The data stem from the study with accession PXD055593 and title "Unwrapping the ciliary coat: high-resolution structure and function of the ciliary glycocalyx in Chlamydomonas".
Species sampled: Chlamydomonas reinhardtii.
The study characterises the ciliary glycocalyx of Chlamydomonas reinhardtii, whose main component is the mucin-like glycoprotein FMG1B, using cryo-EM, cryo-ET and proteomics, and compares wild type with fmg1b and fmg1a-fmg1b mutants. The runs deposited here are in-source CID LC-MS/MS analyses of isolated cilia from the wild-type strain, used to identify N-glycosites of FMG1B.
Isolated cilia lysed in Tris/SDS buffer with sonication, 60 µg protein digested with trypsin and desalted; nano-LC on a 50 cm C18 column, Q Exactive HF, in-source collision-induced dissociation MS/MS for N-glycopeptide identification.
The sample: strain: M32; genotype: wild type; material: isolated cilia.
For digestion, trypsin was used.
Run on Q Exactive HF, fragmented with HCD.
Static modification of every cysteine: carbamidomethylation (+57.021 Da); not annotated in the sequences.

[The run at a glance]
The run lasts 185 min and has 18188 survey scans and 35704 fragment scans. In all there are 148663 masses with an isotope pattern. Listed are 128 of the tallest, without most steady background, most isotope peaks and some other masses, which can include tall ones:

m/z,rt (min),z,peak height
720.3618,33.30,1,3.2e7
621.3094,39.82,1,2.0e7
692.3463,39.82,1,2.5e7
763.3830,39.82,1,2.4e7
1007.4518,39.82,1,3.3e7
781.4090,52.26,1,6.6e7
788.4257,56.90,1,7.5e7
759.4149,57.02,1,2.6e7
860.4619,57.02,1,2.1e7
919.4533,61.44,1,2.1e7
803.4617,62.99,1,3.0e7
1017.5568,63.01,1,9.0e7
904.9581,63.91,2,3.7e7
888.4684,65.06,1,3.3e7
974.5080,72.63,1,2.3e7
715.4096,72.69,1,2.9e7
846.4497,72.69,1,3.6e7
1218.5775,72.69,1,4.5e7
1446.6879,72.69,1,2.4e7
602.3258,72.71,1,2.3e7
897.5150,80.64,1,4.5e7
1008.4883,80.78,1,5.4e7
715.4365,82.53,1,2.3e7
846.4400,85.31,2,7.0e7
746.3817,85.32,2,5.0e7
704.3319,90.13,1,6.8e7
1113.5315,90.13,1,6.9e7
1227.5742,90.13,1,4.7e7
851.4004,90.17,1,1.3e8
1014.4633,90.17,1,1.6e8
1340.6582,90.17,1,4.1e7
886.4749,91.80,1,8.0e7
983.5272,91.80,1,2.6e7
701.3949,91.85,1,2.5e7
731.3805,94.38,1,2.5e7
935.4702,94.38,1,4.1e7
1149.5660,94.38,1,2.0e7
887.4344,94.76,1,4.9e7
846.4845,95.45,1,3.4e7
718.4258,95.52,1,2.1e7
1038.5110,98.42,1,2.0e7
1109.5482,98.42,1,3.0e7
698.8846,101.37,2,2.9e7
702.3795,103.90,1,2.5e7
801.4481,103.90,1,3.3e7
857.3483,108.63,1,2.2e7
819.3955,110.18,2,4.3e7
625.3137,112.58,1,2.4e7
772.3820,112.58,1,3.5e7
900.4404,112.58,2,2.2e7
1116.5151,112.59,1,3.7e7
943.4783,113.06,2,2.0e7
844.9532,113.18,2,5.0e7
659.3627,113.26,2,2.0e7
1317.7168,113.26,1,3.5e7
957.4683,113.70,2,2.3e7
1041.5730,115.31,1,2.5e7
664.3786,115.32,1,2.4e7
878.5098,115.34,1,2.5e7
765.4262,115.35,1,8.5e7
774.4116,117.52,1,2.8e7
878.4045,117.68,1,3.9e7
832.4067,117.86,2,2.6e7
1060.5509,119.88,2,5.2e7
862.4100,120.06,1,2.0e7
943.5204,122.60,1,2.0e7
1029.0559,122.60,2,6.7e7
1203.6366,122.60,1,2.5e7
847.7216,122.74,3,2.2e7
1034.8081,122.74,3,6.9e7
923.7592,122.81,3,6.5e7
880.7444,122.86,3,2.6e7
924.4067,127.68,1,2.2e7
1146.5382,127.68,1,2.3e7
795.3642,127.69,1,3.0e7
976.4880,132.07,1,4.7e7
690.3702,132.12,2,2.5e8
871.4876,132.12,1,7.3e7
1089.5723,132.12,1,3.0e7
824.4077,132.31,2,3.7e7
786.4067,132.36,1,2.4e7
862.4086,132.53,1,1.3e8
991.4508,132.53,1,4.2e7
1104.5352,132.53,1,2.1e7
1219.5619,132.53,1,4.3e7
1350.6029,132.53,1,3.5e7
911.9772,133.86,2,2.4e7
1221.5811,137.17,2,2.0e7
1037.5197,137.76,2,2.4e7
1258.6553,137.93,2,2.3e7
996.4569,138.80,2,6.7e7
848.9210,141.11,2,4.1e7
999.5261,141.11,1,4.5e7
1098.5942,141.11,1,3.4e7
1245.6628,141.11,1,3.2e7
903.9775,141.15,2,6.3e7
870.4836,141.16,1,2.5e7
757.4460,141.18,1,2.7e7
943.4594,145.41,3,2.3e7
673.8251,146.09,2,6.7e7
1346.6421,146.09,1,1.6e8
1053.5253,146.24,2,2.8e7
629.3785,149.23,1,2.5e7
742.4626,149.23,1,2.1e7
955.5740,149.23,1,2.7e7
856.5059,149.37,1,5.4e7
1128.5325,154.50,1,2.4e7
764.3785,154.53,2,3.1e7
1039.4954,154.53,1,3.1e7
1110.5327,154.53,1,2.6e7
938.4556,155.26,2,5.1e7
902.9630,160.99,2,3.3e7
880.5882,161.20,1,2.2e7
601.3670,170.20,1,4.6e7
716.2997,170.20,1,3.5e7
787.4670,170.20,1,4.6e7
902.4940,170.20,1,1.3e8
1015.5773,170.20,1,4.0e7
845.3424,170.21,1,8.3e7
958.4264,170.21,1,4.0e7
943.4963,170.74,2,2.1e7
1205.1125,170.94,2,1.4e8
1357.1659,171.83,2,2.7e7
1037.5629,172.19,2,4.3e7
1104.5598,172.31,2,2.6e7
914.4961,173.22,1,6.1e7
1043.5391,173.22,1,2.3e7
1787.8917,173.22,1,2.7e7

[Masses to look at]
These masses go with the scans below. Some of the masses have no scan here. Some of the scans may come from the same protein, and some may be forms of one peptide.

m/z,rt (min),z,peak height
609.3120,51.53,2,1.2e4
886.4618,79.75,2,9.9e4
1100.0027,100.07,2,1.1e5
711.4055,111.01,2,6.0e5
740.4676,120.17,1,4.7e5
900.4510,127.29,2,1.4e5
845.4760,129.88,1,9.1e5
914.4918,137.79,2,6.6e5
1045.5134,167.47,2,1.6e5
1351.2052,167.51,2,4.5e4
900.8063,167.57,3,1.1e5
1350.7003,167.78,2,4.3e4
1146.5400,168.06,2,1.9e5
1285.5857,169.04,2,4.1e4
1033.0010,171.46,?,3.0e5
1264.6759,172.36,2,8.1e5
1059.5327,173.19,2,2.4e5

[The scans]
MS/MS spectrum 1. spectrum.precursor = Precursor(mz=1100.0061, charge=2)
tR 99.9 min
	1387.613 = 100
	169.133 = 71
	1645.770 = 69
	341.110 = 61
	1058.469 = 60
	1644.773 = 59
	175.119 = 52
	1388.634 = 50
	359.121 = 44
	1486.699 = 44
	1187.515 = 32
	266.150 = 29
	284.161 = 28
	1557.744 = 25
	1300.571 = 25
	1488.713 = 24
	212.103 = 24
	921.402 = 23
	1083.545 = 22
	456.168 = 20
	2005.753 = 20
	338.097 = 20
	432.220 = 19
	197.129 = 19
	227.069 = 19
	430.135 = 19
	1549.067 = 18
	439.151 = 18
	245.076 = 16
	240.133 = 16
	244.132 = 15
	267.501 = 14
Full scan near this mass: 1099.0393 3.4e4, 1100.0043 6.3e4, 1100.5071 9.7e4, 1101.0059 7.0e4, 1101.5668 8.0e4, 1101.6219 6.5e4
Proposed peptide: EDNPVSAVSLEHSSWEQER
ID confidence: 99%
Not ruled out: -
Protein: Uncharacterized protein (CHLRE_14g630200v5, A0A2K3CYM6)
Peak labels:
internal PV-CO 169.13
y1 175.12
internal PV 197.13
internal NP 212.10
b2-H2O 227.07
b2 245.08
internal PVS-H2O 266.15
internal PVS 284.16
b3-H2O 341.11
b3 359.12
y3 432.22
b4-NH3 439.15
b4 456.17
y7 921.40
y8 1058.47
y9 1187.52
y10 1300.57
y11 1387.61
y12 1486.70
y13 1557.74
y14 1644.77
y14 isotope 1645.77

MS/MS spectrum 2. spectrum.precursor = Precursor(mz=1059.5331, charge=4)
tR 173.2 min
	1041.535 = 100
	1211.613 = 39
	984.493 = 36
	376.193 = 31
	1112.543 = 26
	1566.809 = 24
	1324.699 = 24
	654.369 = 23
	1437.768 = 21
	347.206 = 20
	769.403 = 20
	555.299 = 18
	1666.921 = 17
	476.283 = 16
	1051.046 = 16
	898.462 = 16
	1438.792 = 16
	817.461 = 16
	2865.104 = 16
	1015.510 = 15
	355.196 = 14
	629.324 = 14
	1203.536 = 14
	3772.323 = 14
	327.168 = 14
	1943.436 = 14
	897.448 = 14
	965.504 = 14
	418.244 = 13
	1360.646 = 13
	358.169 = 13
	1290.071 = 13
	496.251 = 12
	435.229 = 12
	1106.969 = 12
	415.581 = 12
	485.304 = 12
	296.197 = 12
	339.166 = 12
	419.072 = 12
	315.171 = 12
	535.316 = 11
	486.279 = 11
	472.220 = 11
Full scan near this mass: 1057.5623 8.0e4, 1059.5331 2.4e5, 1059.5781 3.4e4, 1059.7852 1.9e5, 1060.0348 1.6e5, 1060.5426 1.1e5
Proposed peptide: GADIEQTSSGGVTPLIQAVQCGAEQAVEILVQSGADVHAATR with an M+1 precursor
ID confidence: 90%
Not ruled out: -
Peak labels:
b4-H2O 339.17
y3 347.21
internal GVTP 355.20
y7-H2O++ 376.19
y4 418.24
y5 555.30
y6 654.37
y7 769.40
y9 897.45
y10 984.49
y11 1112.54
b13 1203.54
y12 1211.61
y13 1324.70
y14 1437.77
y15 1566.81

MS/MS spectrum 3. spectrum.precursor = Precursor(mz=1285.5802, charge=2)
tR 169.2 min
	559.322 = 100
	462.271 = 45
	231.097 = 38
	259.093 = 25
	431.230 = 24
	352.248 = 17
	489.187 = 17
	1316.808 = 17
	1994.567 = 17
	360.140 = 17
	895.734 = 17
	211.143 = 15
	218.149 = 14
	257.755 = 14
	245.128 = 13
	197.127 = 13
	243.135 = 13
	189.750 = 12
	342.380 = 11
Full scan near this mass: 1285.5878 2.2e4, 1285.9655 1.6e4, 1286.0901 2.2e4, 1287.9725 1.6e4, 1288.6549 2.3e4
Proposed peptide: TEEELVEDDEEVDMSFLPPFAK with an M+1 precursor
ID confidence: 90%
Not ruled out: -
Protein: Coiled-coil domain-containing protein 39 (CCDC39, A8IQE0)
Peak labels:
internal LP 211.14
y2 218.15
b2 231.10
internal EL 243.14
internal PF 245.13
internal EE 259.09
b3 360.14
y4 462.27
b4 489.19
y5 559.32

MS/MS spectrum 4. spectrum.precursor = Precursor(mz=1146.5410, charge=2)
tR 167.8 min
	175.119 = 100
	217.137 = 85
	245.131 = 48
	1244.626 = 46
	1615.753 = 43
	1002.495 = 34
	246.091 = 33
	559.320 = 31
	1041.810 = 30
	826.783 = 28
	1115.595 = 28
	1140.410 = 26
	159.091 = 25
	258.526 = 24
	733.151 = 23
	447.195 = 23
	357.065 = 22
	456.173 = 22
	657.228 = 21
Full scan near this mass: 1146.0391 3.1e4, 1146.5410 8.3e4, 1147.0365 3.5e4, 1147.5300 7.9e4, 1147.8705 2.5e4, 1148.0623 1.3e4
Proposed peptide: MLMNWNQEELEQWALAER with an M+1 precursor
ID confidence: 90%
Not ruled out: -
Protein: Coiled-coil domain-containing protein 39 (CCDC39, A8IQE0)
Peak labels:
immonium W 159.09
y1 175.12
a2 217.14
b2 245.13
internal MN 246.09
y5 559.32
y8 1002.50
y9 1115.60
y10 1244.63
y13 1615.75

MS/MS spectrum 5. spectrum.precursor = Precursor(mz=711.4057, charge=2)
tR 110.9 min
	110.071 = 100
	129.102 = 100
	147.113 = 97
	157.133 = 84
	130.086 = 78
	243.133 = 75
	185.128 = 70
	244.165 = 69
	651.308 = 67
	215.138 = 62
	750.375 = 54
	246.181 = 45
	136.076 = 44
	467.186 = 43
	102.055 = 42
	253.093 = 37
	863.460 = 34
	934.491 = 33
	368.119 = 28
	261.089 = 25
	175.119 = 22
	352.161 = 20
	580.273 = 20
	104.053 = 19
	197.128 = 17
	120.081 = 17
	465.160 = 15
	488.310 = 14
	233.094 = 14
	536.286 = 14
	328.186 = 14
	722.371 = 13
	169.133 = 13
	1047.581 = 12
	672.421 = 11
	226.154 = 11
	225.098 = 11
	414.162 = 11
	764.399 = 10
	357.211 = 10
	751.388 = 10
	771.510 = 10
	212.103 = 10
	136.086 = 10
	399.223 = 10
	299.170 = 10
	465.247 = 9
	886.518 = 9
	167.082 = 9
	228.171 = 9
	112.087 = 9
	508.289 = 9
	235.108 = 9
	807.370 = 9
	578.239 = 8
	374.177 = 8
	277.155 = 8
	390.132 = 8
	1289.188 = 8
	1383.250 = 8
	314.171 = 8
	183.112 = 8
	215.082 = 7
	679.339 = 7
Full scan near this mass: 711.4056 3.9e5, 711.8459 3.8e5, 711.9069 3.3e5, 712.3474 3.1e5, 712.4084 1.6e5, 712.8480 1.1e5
Proposed peptide: ALVDHDVLALEVK
ID confidence: 99%
Not ruled out: -
Protein: Coiled-coil domain-containing protein 39 (CCDC39, A8IQE0)
Peak labels:
immonium E 102.06
immonium H 110.07
y1-H2O 129.10
y1-NH3 130.09
y1 147.11
a2 157.13
b2 185.13
internal LE-CO 215.14
internal DH-CO 225.10
y2-H2O 228.17
internal LE 243.13
y2 246.18
internal DH 253.09
internal ALE 314.17
internal LVD 328.19
internal VDH 352.16
y3-H2O 357.21
internal DHD 368.12
b4 399.22
internal LVDH 465.25
internal VDHD 467.19
y4 488.31
a5 508.29
b5 536.29
b6 651.31
y6 672.42
b7 750.38
b8 863.46
y8 886.52
b9 934.49
b10 1047.58

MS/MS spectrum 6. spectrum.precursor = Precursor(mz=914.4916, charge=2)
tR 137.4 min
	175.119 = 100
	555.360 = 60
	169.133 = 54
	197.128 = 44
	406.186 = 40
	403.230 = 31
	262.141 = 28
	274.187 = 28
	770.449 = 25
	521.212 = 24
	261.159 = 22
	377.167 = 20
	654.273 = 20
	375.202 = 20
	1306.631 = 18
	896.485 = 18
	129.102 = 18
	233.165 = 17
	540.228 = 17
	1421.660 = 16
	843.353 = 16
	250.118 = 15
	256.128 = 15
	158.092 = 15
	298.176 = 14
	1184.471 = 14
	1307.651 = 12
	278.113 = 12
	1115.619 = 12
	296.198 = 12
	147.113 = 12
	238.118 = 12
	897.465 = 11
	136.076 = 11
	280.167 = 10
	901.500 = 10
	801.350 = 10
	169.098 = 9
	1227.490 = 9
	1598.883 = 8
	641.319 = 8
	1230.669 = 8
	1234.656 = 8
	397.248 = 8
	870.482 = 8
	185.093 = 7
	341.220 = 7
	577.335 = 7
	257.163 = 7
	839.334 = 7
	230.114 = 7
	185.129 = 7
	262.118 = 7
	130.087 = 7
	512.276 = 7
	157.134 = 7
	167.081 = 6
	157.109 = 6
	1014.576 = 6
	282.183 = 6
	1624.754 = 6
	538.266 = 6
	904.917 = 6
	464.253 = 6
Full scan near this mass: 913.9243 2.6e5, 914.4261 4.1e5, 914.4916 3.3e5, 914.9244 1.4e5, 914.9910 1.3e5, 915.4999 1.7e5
Proposed peptide: TQPSALDTLMPAGGVTLR
ID confidence: 90%
Not ruled out: -
Protein: Uncharacterized protein (CHLRE_14g630200v5, A0A2K3CYM6)
Peak labels:
y1-H2O 157.11
y1-NH3 158.09
y1 175.12
b2 230.11
y8 770.45
y9 901.50
y10 1014.58
y11 1115.62
y12 1230.67
y16 1598.88

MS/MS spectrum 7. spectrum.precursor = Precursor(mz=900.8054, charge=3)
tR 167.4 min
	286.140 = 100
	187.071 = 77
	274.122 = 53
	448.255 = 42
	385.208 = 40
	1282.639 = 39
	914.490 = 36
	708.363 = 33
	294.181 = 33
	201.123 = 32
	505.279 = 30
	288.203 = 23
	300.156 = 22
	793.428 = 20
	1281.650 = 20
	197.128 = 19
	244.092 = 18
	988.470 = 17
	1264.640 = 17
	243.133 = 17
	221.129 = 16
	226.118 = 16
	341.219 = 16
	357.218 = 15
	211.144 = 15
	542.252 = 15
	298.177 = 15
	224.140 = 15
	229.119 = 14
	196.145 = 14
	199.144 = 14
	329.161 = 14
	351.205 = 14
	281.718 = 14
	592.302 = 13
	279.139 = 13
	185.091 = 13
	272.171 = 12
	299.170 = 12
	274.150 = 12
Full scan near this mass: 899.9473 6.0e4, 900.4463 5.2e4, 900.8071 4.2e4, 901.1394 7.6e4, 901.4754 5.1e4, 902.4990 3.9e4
Proposed peptide: GEVVILNEFDPDRTPLEALSGPGFK
ID confidence: 90%
Not ruled out: -
Protein: Uncharacterized protein (CHLRE_14g630200v5, A0A2K3CYM6)
Peak labels:
b2 187.07
b3 286.14
y2 294.18
internal ILN 341.22
y3 351.21
b4 385.21
y4 448.26
y5 505.28
y6 592.30

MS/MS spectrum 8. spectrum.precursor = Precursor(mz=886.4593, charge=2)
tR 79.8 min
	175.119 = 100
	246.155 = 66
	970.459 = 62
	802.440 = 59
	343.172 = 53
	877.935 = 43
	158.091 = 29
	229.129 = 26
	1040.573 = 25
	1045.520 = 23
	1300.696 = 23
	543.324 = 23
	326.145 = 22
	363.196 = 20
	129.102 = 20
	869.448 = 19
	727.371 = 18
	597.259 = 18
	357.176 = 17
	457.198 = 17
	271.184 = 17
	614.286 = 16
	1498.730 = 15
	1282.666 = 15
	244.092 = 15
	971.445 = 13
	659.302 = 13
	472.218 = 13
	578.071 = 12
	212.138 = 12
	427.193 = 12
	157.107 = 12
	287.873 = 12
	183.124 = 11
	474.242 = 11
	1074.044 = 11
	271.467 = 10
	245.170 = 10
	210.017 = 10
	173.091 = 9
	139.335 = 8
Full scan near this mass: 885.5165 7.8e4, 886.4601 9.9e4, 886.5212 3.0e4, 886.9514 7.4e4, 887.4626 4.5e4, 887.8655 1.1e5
Proposed peptide: RADEAAIAGDIQVSEAR
ID confidence: 90%
Not ruled out: -
Protein: Coiled-coil domain-containing protein 39 (CCDC39, A8IQE0)
Peak labels:
y1-H2O 157.11
y1-NH3 158.09
y1 175.12
y2-NH3 229.13
internal AGD 244.09
y2 246.16
b3-NH3 326.15
b3 343.17
internal DIQ 357.18
b4 472.22
b6-NH3 597.26
b6 614.29
b7 727.37
y7 802.44
p-NH3++ 877.94
b10 970.46
y10 1045.52
y13-H2O 1282.67
y13 1300.70

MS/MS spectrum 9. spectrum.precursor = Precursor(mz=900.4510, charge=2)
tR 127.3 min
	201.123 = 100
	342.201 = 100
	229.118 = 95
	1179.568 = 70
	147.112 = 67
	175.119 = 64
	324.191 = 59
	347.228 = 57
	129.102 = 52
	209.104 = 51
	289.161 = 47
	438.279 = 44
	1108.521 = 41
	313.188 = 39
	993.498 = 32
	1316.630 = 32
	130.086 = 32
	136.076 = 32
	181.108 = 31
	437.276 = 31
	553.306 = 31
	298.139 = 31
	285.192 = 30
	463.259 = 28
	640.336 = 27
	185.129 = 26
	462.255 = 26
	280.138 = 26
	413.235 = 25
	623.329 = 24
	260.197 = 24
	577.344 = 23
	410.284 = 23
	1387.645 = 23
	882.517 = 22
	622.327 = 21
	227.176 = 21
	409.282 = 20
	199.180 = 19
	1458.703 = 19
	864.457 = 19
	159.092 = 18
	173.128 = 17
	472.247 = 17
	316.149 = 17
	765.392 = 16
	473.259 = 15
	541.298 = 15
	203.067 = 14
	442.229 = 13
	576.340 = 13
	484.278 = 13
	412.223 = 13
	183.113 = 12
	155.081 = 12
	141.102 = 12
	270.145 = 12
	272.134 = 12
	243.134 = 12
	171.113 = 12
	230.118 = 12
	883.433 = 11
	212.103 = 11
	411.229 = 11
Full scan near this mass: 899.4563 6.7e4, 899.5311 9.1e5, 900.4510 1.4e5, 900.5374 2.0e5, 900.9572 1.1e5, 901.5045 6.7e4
Proposed peptide: DILAAHADEVFSLENR
ID confidence: 99%
Not ruled out: -
Protein: Coiled-coil domain-containing protein 39 (CCDC39, A8IQE0)
Peak labels:
y1 175.12
internal AH-CO 181.11
internal LA 185.13
internal IL-CO 199.18
a2 201.12
internal AH 209.10
internal IL 227.18
b2 229.12
internal LE 243.13
y2-NH3 272.13
internal AAH 280.14
y2 289.16
b3-H2O 324.19
b3 342.20
b4 413.24
b5 484.28
y6 765.39
y7 864.46
y8 993.50
y9 1108.52
y10 1179.57
y11 1316.63
y12 1387.65
y13 1458.70

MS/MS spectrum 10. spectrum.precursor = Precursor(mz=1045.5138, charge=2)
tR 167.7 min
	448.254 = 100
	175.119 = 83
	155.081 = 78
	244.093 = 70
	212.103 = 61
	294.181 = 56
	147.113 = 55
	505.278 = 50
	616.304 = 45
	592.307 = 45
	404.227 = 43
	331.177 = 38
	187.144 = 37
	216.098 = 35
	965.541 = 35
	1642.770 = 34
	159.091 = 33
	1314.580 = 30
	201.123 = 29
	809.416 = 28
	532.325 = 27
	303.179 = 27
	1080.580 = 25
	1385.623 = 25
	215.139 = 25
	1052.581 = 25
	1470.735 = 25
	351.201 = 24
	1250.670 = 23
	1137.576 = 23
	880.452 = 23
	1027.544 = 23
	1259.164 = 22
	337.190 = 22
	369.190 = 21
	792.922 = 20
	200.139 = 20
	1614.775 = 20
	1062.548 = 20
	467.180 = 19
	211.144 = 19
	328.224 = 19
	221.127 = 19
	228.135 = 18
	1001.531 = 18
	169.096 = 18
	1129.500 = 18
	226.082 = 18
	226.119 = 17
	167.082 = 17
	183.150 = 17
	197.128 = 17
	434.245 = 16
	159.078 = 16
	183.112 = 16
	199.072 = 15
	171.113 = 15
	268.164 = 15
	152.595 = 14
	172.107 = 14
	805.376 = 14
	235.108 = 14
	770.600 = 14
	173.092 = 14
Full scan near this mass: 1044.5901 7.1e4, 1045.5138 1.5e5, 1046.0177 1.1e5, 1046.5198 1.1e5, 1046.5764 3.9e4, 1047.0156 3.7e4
Against scan 7, this peptide measures about 610.38 Da lighter. Recurring here: scan 7's y2, y3, y4, y5 and y6.
Proposed peptide: NEFDPDRTPLEALSGPGFK
ID confidence: 99%
Not ruled out: -
Protein: Uncharacterized protein (CHLRE_14g630200v5, A0A2K3CYM6)
Peak labels:
y1 147.11
internal GPG 212.10
a2 216.10
b2-H2O 226.08
b2 244.09
y2 294.18
y3 351.20
internal PDR 369.19
y4 448.25
y5 505.28
y6 592.31
y15++ 792.92
y10-NH3 1001.53
b11 1314.58
b12 1385.62
a15 1614.78
b15 1642.77

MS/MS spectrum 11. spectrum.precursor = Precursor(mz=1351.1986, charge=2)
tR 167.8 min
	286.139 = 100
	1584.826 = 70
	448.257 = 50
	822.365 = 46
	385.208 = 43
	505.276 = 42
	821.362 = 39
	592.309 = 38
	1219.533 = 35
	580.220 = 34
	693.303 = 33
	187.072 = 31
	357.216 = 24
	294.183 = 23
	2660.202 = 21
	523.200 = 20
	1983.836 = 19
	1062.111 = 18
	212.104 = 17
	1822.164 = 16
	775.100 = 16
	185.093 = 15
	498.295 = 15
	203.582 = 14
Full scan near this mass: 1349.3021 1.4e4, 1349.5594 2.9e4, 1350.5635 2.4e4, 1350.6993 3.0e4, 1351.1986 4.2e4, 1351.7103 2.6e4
Proposed peptide: GEVVILNEFDPDRTPLEALSGPGFK with an M+1 precursor
ID confidence: 65%
Not ruled out: GEVVILN[+0.9840]EFDPDRTPLEALSGPGFK (25%)
A deamidated peptide is hard to tell from a heavier isotope of the unmodified one.
Protein: Uncharacterized protein (CHLRE_14g630200v5, A0A2K3CYM6)
Peak labels (first sequence):
b2 187.07
internal GPG 212.10
b3 286.14
y2 294.18
a4 357.22
b4 385.21
y4 448.26
b5 498.30
y5 505.28
y6 592.31
y15 1584.83

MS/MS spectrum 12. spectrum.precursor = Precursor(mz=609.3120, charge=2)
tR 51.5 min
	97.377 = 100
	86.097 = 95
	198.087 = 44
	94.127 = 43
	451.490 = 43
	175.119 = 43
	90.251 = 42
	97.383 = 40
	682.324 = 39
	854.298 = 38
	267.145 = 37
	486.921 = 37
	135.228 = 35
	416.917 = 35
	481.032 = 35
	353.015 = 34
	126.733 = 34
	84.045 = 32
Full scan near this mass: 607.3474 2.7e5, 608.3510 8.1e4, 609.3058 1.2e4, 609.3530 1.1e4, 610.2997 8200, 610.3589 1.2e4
Proposed peptide: not identified

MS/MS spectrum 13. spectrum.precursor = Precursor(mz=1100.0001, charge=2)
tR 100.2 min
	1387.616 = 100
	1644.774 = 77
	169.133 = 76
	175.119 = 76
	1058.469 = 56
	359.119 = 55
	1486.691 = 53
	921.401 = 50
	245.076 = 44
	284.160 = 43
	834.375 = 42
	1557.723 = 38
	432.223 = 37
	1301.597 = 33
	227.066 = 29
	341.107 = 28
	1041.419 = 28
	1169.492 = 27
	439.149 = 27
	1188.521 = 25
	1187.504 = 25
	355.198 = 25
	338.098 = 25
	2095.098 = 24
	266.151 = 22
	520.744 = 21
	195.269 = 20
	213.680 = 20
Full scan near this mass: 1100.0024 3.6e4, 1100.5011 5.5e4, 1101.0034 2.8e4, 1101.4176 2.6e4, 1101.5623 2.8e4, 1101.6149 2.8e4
Same precursor as scan 1 and at about the same time. Shared peaks include scan 1's y3, y7, y8, y9, y11, y12, y13 and y14.
Proposed peptide: EDNPVSAVSLEHSSWEQER
ID confidence: 99%
Not ruled out: -
Protein: Uncharacterized protein (CHLRE_14g630200v5, A0A2K3CYM6)
Peak labels:
y1 175.12
b2-H2O 227.07
b2 245.08
internal PVS-H2O 266.15
internal PVS 284.16
b3-H2O 341.11
internal PVSA 355.20
b3 359.12
y3 432.22
b4-NH3 439.15
y6 834.38
y7 921.40
y8-NH3 1041.42
y8 1058.47
y9-H2O 1169.49
y9 1187.50
y11 1387.62
y12 1486.69
y13 1557.72
y14 1644.77

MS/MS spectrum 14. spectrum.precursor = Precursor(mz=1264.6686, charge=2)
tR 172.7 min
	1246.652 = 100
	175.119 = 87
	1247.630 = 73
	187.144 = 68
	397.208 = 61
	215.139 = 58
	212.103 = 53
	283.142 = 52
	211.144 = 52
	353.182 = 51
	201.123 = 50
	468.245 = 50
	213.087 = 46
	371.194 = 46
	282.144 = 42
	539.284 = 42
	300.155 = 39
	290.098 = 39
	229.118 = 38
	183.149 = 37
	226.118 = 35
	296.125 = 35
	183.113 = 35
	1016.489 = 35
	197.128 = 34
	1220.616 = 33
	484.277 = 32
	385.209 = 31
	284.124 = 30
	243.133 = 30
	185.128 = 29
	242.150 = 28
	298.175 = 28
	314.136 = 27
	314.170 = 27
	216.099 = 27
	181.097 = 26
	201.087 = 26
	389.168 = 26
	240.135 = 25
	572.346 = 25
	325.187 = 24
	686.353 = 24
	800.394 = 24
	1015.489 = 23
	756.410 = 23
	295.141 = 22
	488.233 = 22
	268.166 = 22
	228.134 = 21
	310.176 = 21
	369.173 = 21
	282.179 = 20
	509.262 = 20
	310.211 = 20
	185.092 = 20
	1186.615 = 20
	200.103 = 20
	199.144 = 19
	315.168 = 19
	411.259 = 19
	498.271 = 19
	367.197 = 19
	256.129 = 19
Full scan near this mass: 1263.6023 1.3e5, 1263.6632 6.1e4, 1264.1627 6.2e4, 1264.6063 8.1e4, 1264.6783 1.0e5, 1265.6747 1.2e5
Proposed peptide: EVAALEATLAQLMAVNTNFAASYK with an M+2 precursor
ID confidence: 85%
Not ruled out: -
Protein: Coiled-coil domain-containing protein 39 (CCDC39, A8IQE0)
Peak labels:
a2 201.12
b2 229.12
internal VAA 242.15
b3-H2O 282.14
b3 300.16
y2 310.18
internal ALE 314.17
internal VNT 315.17
b4-H2O 353.18
b4 371.19
internal AALE 385.21
y3 397.21
y4 468.25
b5 484.28
y5 539.28
y6 686.35
y7 800.39
y9 1015.49
y9 isotope 1016.49

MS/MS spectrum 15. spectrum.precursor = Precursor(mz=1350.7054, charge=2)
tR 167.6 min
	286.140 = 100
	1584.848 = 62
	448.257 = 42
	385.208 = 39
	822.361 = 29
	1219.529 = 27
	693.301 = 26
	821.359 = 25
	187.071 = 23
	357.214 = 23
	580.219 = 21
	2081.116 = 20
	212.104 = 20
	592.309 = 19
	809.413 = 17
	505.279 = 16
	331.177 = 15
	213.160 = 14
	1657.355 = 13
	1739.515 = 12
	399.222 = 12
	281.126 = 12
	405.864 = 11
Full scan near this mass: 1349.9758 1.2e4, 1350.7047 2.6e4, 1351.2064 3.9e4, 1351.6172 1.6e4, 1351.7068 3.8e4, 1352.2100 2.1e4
The same neutral mass as scan 7, at another charge and at about the same time. Shared peaks include scan 7's b2, b3, b4, y4, y5 and y6.
Proposed peptide: GEVVILNEFDPDRTPLEALSGPGFK
ID confidence: 90%
Not ruled out: -
Protein: Uncharacterized protein (CHLRE_14g630200v5, A0A2K3CYM6)
Peak labels:
b2 187.07
internal GPG 212.10
internal VI 213.16
b3 286.14
a4 357.21
b4 385.21
y4 448.26
y5 505.28
y6 592.31
y15 1584.85

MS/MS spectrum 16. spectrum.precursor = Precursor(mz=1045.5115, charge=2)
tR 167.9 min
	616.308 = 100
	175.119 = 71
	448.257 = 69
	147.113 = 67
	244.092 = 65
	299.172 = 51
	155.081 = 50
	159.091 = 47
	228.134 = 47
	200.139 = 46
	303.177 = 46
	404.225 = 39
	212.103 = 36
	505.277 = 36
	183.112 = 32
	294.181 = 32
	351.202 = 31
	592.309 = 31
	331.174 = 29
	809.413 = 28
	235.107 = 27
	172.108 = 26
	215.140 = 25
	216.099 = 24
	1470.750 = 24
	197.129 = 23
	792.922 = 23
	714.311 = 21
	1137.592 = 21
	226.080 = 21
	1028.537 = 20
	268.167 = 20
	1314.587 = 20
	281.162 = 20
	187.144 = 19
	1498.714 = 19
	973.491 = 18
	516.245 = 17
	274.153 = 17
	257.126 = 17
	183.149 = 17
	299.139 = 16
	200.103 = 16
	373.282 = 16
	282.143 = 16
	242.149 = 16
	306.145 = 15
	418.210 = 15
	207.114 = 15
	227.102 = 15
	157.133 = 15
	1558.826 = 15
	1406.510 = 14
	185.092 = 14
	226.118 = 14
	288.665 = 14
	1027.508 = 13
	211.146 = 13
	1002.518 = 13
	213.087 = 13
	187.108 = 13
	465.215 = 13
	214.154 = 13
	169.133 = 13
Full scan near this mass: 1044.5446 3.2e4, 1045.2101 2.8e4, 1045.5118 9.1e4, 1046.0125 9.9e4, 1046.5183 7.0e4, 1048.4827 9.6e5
The same precursor as scan 10 and at about the same time. The peaks in common include that scan's b11, y1, y2, y3, y4, y5, y6 and y15++.
Proposed peptide: NEFDPDRTPLEALSGPGFK
ID confidence: 99%
Not ruled out: -
Protein: Uncharacterized protein (CHLRE_14g630200v5, A0A2K3CYM6)
Peak labels:
y1 147.11
internal GPG 212.10
a2 216.10
b2-H2O 226.08
b2 244.09
y2 294.18
y3 351.20
y4 448.26
y5 505.28
y6 592.31
y15++ 792.92
b11 1314.59
y14-NH3 1470.75
b13 1498.71

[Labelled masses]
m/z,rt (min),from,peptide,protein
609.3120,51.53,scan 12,unassigned,-
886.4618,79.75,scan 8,RADEAAIAGDIQVSEAR,CCDC39
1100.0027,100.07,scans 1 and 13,EDNPVSAVSLEHSSWEQER,Uncharacterized protein (A0A2K3CYM6)
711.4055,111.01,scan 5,ALVDHDVLALEVK,CCDC39
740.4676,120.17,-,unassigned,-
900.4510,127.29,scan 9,DILAAHADEVFSLENR,CCDC39
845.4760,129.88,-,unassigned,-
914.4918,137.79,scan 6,TQPSALDTLMPAGGVTLR,Uncharacterized protein (A0A2K3CYM6)
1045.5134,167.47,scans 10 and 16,NEFDPDRTPLEALSGPGFK,Uncharacterized protein (A0A2K3CYM6)
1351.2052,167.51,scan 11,GEVVILNEFDPDRTPLEALSGPGFK with an M+1 precursor (uncertain),Uncharacterized protein (A0A2K3CYM6)
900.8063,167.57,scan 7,GEVVILNEFDPDRTPLEALSGPGFK,Uncharacterized protein (A0A2K3CYM6)
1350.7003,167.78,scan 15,GEVVILNEFDPDRTPLEALSGPGFK,Uncharacterized protein (A0A2K3CYM6)
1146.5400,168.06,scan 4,MLMNWNQEELEQWALAER with an M+1 precursor,CCDC39
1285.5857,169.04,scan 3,TEEELVEDDEEVDMSFLPPFAK with an M+1 precursor,CCDC39
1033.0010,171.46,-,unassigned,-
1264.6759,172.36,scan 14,EVAALEATLAQLMAVNTNFAASYK with an M+2 precursor,CCDC39
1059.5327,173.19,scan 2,GADIEQTSSGGVTPLIQAVQCGAEQAVEILVQSGADVHAATR with an M+1 precursor,-

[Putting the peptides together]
- Scans 1, 6, 7, 10, 11, 13, 15 and 16: 4 peptides of Uncharacterized protein (CHLRE_14g630200v5, A0A2K3CYM6). These scans cover residues 87-105, 283-307 and 380-397 of its 649 residues.
- Scans 3, 4, 5, 8, 9 and 14: 6 peptides of Coiled-coil domain-containing protein 39 (CCDC39, A8IQE0). These scans cover residues 9-30, 144-161, 536-548, 552-567, 672-695 and 724-740 of its 894 residues.